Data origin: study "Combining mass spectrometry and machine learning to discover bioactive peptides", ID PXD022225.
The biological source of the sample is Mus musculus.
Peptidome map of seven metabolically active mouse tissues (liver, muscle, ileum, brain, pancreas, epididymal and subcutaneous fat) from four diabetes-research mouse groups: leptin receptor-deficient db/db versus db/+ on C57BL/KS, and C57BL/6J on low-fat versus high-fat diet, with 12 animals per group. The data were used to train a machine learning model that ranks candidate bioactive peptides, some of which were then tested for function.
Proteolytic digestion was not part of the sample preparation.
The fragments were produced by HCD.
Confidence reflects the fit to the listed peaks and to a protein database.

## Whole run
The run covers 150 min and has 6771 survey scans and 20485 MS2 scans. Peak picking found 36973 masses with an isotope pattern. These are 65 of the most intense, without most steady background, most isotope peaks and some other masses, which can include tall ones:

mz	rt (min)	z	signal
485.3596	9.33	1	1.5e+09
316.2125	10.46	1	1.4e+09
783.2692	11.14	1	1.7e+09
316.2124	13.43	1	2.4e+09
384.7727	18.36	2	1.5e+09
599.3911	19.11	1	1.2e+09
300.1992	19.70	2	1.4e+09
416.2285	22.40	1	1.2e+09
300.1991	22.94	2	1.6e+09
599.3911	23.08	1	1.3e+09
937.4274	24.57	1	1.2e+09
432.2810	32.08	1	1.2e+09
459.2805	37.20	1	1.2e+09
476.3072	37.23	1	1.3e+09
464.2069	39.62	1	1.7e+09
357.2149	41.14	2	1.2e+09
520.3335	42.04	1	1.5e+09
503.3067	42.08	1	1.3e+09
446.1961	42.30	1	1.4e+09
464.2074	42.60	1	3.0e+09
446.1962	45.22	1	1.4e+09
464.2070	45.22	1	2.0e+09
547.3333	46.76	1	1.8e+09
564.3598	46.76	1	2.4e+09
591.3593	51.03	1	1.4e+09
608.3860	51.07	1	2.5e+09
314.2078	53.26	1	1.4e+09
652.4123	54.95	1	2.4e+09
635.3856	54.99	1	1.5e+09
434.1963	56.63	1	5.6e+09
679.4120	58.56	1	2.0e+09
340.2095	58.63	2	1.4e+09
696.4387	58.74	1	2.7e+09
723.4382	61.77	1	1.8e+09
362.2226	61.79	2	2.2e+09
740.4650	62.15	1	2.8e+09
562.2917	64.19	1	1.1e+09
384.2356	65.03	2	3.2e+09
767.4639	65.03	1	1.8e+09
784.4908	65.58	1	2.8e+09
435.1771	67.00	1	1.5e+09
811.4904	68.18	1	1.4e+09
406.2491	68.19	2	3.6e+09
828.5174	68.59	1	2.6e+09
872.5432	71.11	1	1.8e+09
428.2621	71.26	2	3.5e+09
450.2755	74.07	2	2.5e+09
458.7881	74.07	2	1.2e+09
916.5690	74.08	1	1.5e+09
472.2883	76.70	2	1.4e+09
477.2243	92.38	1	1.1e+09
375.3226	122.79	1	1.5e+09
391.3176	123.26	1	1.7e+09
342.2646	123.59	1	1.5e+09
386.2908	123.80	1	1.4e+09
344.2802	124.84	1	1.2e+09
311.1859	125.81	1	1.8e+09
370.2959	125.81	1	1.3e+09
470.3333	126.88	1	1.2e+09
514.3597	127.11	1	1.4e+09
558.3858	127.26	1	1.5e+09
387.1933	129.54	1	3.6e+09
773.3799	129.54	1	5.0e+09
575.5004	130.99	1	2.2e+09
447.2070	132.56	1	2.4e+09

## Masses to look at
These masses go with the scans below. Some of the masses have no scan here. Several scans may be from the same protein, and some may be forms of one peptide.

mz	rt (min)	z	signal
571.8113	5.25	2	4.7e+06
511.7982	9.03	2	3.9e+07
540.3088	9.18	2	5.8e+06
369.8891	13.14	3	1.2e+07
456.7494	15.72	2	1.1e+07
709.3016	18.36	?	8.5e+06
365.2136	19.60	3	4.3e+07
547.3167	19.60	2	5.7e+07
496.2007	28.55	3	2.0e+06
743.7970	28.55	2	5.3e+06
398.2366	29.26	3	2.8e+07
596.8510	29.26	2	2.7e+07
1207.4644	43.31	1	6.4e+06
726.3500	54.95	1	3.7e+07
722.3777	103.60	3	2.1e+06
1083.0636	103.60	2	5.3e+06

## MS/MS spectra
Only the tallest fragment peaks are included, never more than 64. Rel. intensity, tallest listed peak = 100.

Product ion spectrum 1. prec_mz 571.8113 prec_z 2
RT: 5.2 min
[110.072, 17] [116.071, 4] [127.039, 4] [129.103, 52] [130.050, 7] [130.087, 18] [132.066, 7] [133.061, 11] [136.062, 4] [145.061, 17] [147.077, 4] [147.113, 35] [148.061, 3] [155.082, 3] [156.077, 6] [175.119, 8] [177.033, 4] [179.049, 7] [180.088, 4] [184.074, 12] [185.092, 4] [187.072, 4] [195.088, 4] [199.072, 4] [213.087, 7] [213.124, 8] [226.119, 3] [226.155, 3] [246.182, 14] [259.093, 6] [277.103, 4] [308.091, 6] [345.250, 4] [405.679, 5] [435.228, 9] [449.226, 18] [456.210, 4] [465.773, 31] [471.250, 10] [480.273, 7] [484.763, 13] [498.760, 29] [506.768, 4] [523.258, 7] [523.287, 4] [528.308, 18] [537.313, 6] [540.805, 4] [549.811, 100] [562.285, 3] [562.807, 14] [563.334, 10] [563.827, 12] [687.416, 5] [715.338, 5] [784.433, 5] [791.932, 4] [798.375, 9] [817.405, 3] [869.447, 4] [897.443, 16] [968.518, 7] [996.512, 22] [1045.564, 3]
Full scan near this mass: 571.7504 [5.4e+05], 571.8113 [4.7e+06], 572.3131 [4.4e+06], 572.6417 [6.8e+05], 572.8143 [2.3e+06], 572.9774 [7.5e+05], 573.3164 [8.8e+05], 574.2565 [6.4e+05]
Leading candidate: PDKDRGEVVK
Certainty: 99%
Lower-ranked matches: -
Fragment assignments:
129.103	y(1)-18
130.087	y(1)-17
147.113	y(1)
185.092	a(2)
213.087	b(2)
246.182	y(2)
345.250	y(3)
449.226	b(8)(2+)
456.210	b(4)
465.773	y(8)(2+)
498.760	b(9)(2+)
523.287	y(9)(2+)
562.807	parent-18(2+)
687.416	y(6)
784.433	y(7)-18
798.375	b(7)
869.447	a(8)
897.443	b(8)
968.518	a(9)
996.512	b(9)
1045.564	y(9)

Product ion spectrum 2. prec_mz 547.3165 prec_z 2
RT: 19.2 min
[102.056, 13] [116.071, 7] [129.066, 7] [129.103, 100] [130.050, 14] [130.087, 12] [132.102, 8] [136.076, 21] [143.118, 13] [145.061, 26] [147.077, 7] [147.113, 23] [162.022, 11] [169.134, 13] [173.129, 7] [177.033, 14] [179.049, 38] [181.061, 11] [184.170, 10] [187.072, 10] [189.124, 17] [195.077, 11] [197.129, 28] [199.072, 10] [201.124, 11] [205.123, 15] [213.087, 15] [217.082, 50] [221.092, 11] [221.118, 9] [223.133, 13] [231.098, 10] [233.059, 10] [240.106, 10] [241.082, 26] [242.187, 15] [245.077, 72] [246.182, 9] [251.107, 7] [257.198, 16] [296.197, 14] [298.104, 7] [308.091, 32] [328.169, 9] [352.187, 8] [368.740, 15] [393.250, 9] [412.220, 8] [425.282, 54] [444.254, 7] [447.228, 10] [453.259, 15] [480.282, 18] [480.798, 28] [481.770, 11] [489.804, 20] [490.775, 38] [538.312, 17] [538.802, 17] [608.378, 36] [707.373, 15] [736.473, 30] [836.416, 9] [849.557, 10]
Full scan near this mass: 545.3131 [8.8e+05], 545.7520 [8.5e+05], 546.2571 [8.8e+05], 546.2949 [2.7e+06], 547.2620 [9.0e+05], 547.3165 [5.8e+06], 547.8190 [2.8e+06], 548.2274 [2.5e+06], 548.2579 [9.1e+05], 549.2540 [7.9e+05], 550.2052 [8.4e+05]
Leading candidate: DELKKKYGI
Certainty: 99%
Lower-ranked matches: -
Fragment assignments:
102.056	imm. E
132.102	y(1)
136.076	imm. Y
189.124	y(2)
217.082	a(2)
245.077	b(2)
352.187	y(3)
368.740	y(6)(2+)
425.282	y(7)(2+)
444.254	b(7)-18(2+)
453.259	b(7)(2+)
480.282	y(4)
480.798	y(8)-18(2+)
481.770	b(8)(2+)
489.804	y(8)(2+)
538.312	parent-18(2+)
538.802	parent-17(2+)
608.378	y(5)
736.473	y(6)
849.557	y(7)

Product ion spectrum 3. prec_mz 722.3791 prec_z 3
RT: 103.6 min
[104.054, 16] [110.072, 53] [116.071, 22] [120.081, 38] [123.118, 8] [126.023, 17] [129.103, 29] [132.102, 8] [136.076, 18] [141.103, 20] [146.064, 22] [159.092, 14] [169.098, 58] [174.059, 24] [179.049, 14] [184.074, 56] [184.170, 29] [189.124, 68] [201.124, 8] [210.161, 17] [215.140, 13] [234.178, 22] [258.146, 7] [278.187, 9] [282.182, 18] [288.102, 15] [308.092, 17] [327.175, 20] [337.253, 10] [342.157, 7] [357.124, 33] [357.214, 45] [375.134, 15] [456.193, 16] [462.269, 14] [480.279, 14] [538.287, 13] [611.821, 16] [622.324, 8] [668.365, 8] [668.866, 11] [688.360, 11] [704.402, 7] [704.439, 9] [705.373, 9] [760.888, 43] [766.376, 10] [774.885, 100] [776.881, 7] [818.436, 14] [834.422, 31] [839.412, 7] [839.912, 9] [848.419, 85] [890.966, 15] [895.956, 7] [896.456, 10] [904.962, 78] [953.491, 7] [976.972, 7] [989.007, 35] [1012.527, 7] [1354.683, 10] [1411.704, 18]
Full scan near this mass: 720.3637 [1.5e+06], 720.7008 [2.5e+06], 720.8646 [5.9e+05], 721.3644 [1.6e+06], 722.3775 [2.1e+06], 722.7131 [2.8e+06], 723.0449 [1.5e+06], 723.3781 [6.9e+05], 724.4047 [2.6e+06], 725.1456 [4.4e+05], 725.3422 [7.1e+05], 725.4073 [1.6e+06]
Leading candidate: [+42.0106]-MNSVSPRVVLNDGHFIPALG
Certainty: 99%
Lower-ranked matches: -
Fragment assignments:
104.054	imm. M
110.072	imm. H
120.081	imm. F
141.103	int. PA-28
146.064	a(1)
169.098	int. PA
174.059	b(1)
189.124	y(2)
282.182	int. IPA
288.102	b(2)
342.157	int. GHF
357.124	b(3)-18
357.214	y(4)
375.134	b(3)
456.193	b(4)-18
611.821	b(11)-17(2+)
766.376	b(14)-17(2+)
774.885	b(14)(2+)
839.412	b(15)-18(2+)
839.912	b(15)-17(2+)
848.419	b(15)(2+)
895.956	b(16)-18(2+)
896.456	b(16)-17(2+)
904.962	b(16)(2+)
953.491	b(17)(2+)
989.007	b(18)(2+)
1012.527	b(9)
1354.683	b(12)
1411.704	b(13)

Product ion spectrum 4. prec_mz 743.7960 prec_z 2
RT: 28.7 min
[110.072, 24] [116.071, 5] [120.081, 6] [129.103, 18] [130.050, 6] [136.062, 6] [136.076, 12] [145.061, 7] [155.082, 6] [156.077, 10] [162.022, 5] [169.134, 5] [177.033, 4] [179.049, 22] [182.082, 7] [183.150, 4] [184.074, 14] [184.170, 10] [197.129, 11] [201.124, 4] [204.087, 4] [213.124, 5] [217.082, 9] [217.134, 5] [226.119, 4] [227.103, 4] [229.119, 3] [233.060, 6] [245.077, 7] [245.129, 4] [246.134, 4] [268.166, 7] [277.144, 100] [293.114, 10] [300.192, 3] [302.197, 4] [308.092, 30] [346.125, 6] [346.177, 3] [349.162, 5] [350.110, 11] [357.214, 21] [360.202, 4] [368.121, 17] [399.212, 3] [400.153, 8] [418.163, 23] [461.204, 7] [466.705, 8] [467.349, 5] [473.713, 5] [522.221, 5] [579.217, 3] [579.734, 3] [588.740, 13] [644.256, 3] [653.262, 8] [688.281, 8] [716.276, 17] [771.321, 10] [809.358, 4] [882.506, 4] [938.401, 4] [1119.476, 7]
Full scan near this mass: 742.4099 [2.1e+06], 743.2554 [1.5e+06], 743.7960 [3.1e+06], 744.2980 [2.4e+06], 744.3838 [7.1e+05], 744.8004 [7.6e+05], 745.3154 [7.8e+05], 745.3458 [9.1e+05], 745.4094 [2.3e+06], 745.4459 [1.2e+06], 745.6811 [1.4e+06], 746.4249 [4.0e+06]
Leading candidate: DDHPNHPFTDEY
Certainty: 90%
Lower-ranked matches: -
Fragment assignments:
110.072	imm. H
120.081	imm. F
136.076	imm. Y
182.082	y(1)
293.114	y(2)-18
346.125	int. TDE
346.177	int. PFT
349.162	int. HPN
350.110	b(3)-18
368.121	b(3)
461.204	int. PFTD
522.221	b(9)-18(2+)
579.217	b(5)
579.734	b(10)-18(2+)
588.740	b(10)(2+)
644.256	b(11)-18(2+)
653.262	b(11)(2+)
688.281	a(6)
716.276	b(6)
771.321	y(6)
1119.476	y(9)

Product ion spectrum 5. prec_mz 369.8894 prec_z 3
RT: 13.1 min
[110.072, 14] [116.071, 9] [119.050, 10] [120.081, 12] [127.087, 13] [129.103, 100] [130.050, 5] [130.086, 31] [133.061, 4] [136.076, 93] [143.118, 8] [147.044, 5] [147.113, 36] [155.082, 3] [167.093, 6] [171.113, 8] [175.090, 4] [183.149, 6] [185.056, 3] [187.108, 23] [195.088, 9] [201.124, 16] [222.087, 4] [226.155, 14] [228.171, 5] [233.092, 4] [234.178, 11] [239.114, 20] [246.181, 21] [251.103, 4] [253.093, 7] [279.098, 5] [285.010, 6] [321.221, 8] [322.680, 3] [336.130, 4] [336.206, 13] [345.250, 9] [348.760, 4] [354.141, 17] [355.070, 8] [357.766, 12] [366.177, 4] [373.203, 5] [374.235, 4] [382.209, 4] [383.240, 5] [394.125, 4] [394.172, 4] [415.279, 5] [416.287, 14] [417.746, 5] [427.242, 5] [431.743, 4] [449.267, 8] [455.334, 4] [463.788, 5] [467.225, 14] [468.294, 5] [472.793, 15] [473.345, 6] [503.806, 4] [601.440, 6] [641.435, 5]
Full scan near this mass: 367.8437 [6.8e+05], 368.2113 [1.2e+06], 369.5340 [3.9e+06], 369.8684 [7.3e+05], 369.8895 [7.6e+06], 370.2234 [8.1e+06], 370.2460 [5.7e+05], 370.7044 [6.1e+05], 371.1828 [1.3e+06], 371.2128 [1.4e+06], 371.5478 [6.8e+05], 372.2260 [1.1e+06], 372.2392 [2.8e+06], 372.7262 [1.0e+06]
Leading candidate: THDLPKAVVK
Certainty: 99%
Lower-ranked matches: -
Fragment assignments:
110.072	imm. H
129.103	y(1)-18
130.086	y(1)-17
147.113	y(1)
228.171	y(2)-18
239.114	b(2)
246.181	y(2)
321.221	y(6)(2+)
336.130	b(3)-18
336.206	y(9)(3+)
345.250	y(3)
354.141	b(3)
366.177	int. HDL
373.203	b(7)-18(2+)
382.209	b(7)(2+)
416.287	y(4)
431.743	b(8)(2+)
467.225	b(4)
503.806	y(9)(2+)
641.435	y(6)

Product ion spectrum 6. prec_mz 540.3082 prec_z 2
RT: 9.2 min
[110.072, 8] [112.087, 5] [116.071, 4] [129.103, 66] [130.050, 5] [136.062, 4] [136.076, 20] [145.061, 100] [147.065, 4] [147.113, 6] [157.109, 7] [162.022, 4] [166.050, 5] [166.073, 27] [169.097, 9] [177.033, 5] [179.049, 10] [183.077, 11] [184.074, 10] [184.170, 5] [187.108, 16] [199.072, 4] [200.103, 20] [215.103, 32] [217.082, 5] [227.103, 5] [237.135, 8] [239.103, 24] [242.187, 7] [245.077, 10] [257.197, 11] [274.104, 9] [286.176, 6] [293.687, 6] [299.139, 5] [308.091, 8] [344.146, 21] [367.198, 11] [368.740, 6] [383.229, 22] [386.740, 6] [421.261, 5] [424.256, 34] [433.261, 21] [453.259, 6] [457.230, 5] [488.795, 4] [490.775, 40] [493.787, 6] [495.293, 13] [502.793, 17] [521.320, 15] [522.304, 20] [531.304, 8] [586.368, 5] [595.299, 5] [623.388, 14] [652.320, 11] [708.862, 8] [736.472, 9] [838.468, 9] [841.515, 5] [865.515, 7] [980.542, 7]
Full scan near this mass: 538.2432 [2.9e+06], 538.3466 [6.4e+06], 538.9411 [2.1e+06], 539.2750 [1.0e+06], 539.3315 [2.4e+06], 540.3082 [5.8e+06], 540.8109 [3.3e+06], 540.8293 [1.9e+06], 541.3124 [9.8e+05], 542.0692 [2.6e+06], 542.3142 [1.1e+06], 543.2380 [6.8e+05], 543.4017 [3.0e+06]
Leading candidate: VDELKKKYG
Certainty: 99%
Lower-ranked matches: -
Fragment assignments:
136.076	imm. Y
187.108	a(2)
215.103	b(2)
239.103	y(2)
344.146	b(3)
367.198	y(3)
368.740	y(6)(2+)
421.261	b(7)(2+)
424.256	y(7)-18(2+)
433.261	y(7)(2+)
457.230	b(4)
490.775	y(8)(2+)
493.787	b(8)-18(2+)
495.293	y(4)
502.793	b(8)(2+)
531.304	parent-18(2+)
623.388	y(5)
736.472	y(6)
841.515	b(7)
865.515	y(7)
980.542	y(8)

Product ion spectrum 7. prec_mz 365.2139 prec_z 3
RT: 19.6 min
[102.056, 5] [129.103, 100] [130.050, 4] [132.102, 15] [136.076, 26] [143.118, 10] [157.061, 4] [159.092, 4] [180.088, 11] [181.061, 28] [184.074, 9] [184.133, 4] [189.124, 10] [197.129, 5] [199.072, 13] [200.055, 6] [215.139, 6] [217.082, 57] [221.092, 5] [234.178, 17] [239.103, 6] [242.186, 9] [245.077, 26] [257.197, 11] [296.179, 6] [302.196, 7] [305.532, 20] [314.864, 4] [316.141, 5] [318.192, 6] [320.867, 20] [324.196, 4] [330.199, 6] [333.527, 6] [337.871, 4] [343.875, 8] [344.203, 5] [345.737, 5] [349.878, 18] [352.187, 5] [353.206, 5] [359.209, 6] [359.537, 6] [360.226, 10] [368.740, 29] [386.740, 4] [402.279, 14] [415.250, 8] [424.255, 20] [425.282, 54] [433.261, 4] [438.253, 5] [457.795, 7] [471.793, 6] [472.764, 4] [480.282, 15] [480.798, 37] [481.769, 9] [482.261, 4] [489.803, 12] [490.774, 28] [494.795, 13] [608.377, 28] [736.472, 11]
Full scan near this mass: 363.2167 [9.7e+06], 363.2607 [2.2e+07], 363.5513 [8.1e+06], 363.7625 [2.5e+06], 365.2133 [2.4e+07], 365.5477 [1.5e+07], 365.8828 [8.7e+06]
The same neutral mass as scan 2, at another charge and at about the same time. The peaks in common include that scan's y(2), y(3), y(4), y(5), y(6), y(6)(2+), y(7)(2+) and y(8)(2+).
Leading candidate: DELKKKYGI
Certainty: 99%
Lower-ranked matches: -
Fragment assignments:
102.056	imm. E
132.102	y(1)
136.076	imm. Y
189.124	y(2)
217.082	a(2)
221.092	int. YG
242.186	int. LK
245.077	b(2)
257.197	int. KK
296.179	y(5)-17(2+)
352.187	y(3)
359.209	parent-18(3+)
359.537	parent-17(3+)
360.226	y(6)-17(2+)
368.740	y(6)(2+)
425.282	y(7)(2+)
472.764	b(8)-18(2+)
480.282	y(4)
480.798	y(8)-18(2+)
481.769	b(8)(2+)
489.803	y(8)(2+)
608.377	y(5)
736.472	y(6)

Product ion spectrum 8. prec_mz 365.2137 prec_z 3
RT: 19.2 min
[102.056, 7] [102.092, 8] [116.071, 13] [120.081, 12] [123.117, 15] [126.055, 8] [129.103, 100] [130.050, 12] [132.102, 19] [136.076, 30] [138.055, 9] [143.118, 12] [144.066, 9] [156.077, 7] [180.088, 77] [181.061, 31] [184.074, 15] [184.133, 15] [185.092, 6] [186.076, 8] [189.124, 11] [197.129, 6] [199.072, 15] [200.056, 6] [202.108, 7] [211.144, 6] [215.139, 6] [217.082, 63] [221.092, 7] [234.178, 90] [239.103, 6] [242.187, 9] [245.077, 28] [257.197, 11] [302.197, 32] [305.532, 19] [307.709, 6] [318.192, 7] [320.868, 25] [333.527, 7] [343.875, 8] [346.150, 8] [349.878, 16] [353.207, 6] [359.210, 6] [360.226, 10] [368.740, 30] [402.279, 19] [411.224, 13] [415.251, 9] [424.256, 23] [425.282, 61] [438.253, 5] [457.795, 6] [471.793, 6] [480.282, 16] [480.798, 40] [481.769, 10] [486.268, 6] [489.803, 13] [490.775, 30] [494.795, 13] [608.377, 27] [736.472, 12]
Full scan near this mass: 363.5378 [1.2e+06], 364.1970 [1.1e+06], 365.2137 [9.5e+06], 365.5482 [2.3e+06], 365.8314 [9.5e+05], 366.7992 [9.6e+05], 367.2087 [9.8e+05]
Same precursor as scan 7 and at about the same time. The peaks in common include that scan's y(1), y(2), y(4), y(5), y(6), y(6)(2+), y(7)(2+) and y(8)(2+).
Leading candidate: DELKKKYGI
Certainty: 99%
Lower-ranked matches: -
Fragment assignments:
102.056	imm. E
132.102	y(1)
136.076	imm. Y
189.124	y(2)
217.082	a(2)
245.077	b(2)
359.210	parent-18(3+)
360.226	y(6)-17(2+)
368.740	y(6)(2+)
425.282	y(7)(2+)
480.282	y(4)
480.798	y(8)-18(2+)
481.769	b(8)(2+)
489.803	y(8)(2+)
608.377	y(5)
736.472	y(6)

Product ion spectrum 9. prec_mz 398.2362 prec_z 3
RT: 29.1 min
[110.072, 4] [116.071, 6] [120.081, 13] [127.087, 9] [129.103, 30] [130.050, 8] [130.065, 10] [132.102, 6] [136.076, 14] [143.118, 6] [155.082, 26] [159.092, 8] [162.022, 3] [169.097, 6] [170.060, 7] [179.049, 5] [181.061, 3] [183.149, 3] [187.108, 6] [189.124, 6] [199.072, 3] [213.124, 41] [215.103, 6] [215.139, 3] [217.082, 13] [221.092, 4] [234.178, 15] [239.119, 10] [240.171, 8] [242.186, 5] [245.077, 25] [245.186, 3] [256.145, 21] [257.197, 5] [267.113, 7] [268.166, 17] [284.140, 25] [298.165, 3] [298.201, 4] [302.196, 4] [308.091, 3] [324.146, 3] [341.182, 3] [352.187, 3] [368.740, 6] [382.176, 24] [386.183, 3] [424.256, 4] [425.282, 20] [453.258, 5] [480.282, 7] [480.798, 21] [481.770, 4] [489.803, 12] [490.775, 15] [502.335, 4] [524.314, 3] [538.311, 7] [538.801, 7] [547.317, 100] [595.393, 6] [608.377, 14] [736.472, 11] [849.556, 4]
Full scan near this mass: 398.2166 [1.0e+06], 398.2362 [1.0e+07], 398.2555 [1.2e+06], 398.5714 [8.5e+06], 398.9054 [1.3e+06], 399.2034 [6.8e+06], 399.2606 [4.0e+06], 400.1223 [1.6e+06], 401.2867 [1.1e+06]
Against scan 7, this peptide measures about 99.07 Da heavier. The peaks in common include scan 7's y(2), y(3), y(4), y(5), y(6), y(6)(2+), y(7)(2+) and y(8)(2+).
Leading candidate: VDELKKKYGI
Certainty: 99%
Lower-ranked matches: -
Fragment assignments:
132.102	y(1)
136.076	imm. Y
187.108	a(2)
189.124	y(2)
215.103	b(2)
352.187	y(3)
368.740	y(6)(2+)
425.282	y(7)(2+)
480.282	y(4)
480.798	y(8)-18(2+)
489.803	y(8)(2+)
538.311	y(9)-18(2+)
538.801	y(9)-17(2+)
547.317	y(9)(2+)
608.377	y(5)
736.472	y(6)
849.556	y(7)

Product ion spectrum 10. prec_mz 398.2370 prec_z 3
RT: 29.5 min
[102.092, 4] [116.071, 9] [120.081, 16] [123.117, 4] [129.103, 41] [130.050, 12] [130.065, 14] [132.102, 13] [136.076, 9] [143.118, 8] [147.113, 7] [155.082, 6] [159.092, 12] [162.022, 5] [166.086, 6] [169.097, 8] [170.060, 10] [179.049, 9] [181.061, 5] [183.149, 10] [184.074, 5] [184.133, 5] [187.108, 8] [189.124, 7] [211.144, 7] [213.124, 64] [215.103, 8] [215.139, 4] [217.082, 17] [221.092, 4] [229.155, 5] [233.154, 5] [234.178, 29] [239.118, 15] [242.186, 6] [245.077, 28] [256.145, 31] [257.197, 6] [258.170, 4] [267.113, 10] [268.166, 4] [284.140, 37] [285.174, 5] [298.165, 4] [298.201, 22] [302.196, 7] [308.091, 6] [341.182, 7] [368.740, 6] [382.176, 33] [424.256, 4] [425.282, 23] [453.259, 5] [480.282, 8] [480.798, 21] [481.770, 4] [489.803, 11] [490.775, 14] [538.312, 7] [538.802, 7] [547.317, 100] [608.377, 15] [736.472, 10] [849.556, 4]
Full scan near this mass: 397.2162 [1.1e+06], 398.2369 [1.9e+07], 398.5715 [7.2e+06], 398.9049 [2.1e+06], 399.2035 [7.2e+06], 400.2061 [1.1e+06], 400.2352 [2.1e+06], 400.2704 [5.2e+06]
The same precursor as scan 9 and at about the same time. Shared peaks include scan 9's y(4), y(5), y(6), y(6)(2+), y(7), y(7)(2+), y(8)(2+) and y(9)(2+).
Leading candidate: VDELKKKYGI
Certainty: 99%
Lower-ranked matches: -
Fragment assignments:
132.102	y(1)
136.076	imm. Y
187.108	a(2)
189.124	y(2)
215.103	b(2)
368.740	y(6)(2+)
425.282	y(7)(2+)
480.282	y(4)
480.798	y(8)-18(2+)
489.803	y(8)(2+)
538.312	y(9)-18(2+)
538.802	y(9)-17(2+)
547.317	y(9)(2+)
608.377	y(5)
736.472	y(6)
849.556	y(7)

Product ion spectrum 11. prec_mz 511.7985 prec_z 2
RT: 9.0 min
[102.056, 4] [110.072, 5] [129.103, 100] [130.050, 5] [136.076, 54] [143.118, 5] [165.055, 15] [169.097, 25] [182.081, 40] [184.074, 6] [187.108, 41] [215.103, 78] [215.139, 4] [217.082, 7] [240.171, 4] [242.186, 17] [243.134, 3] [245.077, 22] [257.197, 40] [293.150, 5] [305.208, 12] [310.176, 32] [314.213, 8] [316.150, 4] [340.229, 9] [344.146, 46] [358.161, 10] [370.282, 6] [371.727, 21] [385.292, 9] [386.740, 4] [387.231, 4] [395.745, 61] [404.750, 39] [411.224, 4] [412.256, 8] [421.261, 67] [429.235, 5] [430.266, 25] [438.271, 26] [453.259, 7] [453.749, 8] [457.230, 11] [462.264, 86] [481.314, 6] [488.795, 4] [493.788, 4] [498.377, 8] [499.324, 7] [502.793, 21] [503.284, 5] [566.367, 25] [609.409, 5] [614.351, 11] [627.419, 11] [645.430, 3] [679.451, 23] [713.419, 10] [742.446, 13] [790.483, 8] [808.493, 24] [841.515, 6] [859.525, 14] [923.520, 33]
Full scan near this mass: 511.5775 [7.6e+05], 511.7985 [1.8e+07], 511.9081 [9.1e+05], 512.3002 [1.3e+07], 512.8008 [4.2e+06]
Against scan 6, this peptide measures about 57.02 Da lighter. Shared peaks include that scan's b(2), b(3), b(4), b(7) and b(7)(2+). Shifted by that mass: scan 6's y(2) to 182.081 (y(1) here), y(3) to 310.176 (y(2) here), y(4) to 438.271 (y(3) here), y(5) to 566.367 (y(4) here), y(6) to 679.451 (y(5) here).
Leading candidate: VDELKKKY
Certainty: 99%
Lower-ranked matches: -
Fragment assignments:
102.056	imm. E
136.076	imm. Y
182.081	y(1)
187.108	a(2)
215.103	b(2)
215.139	int. EL-28
217.082	int. DE-28
242.186	int. LK
243.134	int. EL
245.077	int. DE
257.197	int. KK
293.150	y(2)-17
310.176	y(2)
316.150	a(3)
340.229	y(5)(2+)
344.146	b(3)
358.161	int. DEL
370.282	int. LKK
385.292	int. KKK
395.745	y(6)-18(2+)
404.750	y(6)(2+)
412.256	b(7)-18(2+)
421.261	b(7)(2+)
429.235	a(4)
438.271	y(3)
453.259	y(7)-18(2+)
453.749	y(7)-17(2+)
457.230	b(4)
462.264	y(7)(2+)
498.377	int. LKKK
499.324	int. ELKK
502.793	parent-18(2+)
503.284	parent-17(2+)
566.367	y(4)
679.451	y(5)
713.419	b(6)
790.483	y(6)-18
808.493	y(6)
841.515	b(7)
923.520	y(7)

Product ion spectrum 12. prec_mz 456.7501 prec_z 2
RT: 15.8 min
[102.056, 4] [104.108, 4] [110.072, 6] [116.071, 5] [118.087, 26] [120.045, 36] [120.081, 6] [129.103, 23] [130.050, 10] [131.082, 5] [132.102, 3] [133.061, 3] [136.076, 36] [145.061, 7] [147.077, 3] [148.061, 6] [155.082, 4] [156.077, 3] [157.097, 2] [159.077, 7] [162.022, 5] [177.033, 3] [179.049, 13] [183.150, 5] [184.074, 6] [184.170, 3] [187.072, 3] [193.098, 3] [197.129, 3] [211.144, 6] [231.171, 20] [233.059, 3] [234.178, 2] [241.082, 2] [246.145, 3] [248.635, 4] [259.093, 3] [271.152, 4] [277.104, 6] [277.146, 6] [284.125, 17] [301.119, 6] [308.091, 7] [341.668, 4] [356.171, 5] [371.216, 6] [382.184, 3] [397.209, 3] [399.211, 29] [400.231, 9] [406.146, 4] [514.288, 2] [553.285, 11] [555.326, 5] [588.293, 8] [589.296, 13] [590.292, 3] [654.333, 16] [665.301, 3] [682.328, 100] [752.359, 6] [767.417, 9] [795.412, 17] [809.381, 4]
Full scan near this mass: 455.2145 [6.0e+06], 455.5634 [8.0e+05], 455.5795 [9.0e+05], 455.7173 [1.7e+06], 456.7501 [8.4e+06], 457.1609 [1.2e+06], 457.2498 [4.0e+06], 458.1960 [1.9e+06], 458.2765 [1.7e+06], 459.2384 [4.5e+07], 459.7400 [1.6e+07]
Leading candidate: RNQPGEIV
Certainty: 95%
Lower-ranked matches: -
Fragment assignments:
102.056	imm. E
118.087	y(1)
231.171	y(2)
248.635	b(4)(2+)
271.152	b(2)
277.146	b(5)(2+)
284.125	int. PGE
341.668	b(6)(2+)
371.216	a(3)
382.184	b(3)-17
397.209	int. PGEI
399.211	b(3)
514.288	y(5)
553.285	b(5)
654.333	a(6)
665.301	b(6)-17
682.328	b(6)
767.417	a(7)
795.412	b(7)

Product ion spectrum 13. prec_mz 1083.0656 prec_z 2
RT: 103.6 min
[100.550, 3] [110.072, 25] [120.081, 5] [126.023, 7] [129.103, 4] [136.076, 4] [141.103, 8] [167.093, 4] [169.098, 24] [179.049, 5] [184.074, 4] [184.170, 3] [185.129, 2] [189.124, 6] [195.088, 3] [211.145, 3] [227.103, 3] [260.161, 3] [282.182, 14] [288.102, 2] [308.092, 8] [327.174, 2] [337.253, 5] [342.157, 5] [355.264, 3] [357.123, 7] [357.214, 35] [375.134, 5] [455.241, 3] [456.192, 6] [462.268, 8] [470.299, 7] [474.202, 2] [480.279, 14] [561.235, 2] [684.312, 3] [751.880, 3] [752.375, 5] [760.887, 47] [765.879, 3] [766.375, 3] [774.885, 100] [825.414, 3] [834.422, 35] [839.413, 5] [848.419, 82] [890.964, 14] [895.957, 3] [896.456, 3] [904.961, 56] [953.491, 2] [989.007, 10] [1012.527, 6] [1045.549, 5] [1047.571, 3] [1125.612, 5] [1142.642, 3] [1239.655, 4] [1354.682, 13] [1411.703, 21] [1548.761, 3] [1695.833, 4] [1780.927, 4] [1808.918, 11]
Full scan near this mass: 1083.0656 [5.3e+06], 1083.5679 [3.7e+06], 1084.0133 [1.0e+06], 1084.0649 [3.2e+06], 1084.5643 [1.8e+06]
Same neutral mass as scan 3, at another charge and at about the same time. Shared peaks include scan 3's b(13), b(14)(2+), b(15)(2+), b(16)(2+), b(17)(2+), b(18)(2+), y(2) and y(4).
Leading candidate: [+42.0106]-MNSVSPRVVLNDGHFIPALG
Certainty: 99%
Lower-ranked matches: -
Fragment assignments:
110.072	imm. H
120.081	imm. F
141.103	int. PA-28
167.093	int. GH-28
169.098	int. PA
185.129	int. AL
189.124	y(2)
195.088	int. GH
211.145	int. IP
260.161	y(3)
282.182	int. IPA
288.102	b(2)
342.157	int. GHF
357.123	b(3)-18
357.214	y(4)
375.134	b(3)
455.241	int. GHFI
456.192	b(4)-18
470.299	y(5)
474.202	b(4)
561.235	b(5)
765.879	b(14)-18(2+)
766.375	b(14)-17(2+)
774.885	b(14)(2+)
839.413	b(15)-18(2+)
848.419	b(15)(2+)
895.957	b(16)-18(2+)
896.456	b(16)-17(2+)
904.961	b(16)(2+)
953.491	b(17)(2+)
989.007	b(18)(2+)
1012.527	b(9)
1045.549	b(19)(2+)
1125.612	b(10)
1239.655	b(11)
1354.682	b(12)
1411.703	b(13)
1548.761	b(14)
1695.833	b(15)
1780.927	a(16)
1808.918	b(16)

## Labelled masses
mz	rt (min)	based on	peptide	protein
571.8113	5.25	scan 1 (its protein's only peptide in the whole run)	PDKDRGEVVK	Acsm1 (rests on one peptide)
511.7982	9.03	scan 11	VDELKKKY	Dbi
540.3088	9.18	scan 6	VDELKKKYG	Dbi
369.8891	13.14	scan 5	THDLPKAVVK	Fcgr2
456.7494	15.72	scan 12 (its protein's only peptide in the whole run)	RNQPGEIV	Ms4a4d (rests on one peptide)
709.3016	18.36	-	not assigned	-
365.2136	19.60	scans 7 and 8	DELKKKYGI	Dbi
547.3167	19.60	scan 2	DELKKKYGI	Dbi
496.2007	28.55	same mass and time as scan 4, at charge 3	DDHPNHPFTDEY	Akr1c14
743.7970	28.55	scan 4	DDHPNHPFTDEY	Akr1c14
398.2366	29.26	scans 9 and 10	VDELKKKYGI	Dbi
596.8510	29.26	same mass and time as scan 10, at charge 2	VDELKKKYGI	Dbi
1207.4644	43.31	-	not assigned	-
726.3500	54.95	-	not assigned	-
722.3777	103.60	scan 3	[+42.0106]-MNSVSPRVVLNDGHFIPALG	Akr1c14
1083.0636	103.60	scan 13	[+42.0106]-MNSVSPRVVLNDGHFIPALG	Akr1c14

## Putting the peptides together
- Scans 2, 6, 7, 8, 9, 10 and 11: 4 peptides of Acyl-CoA-binding protein (Dbi, P31786). These scans cover residues 78-87 of its 87 residues.
- Scans 3, 4 and 13: 2 peptides of 3-alpha-hydroxysteroid dehydrogenase type 1 (Akr1c14, Q91WT7). These scans cover residues 1-20 and 312-323 of its 323 residues.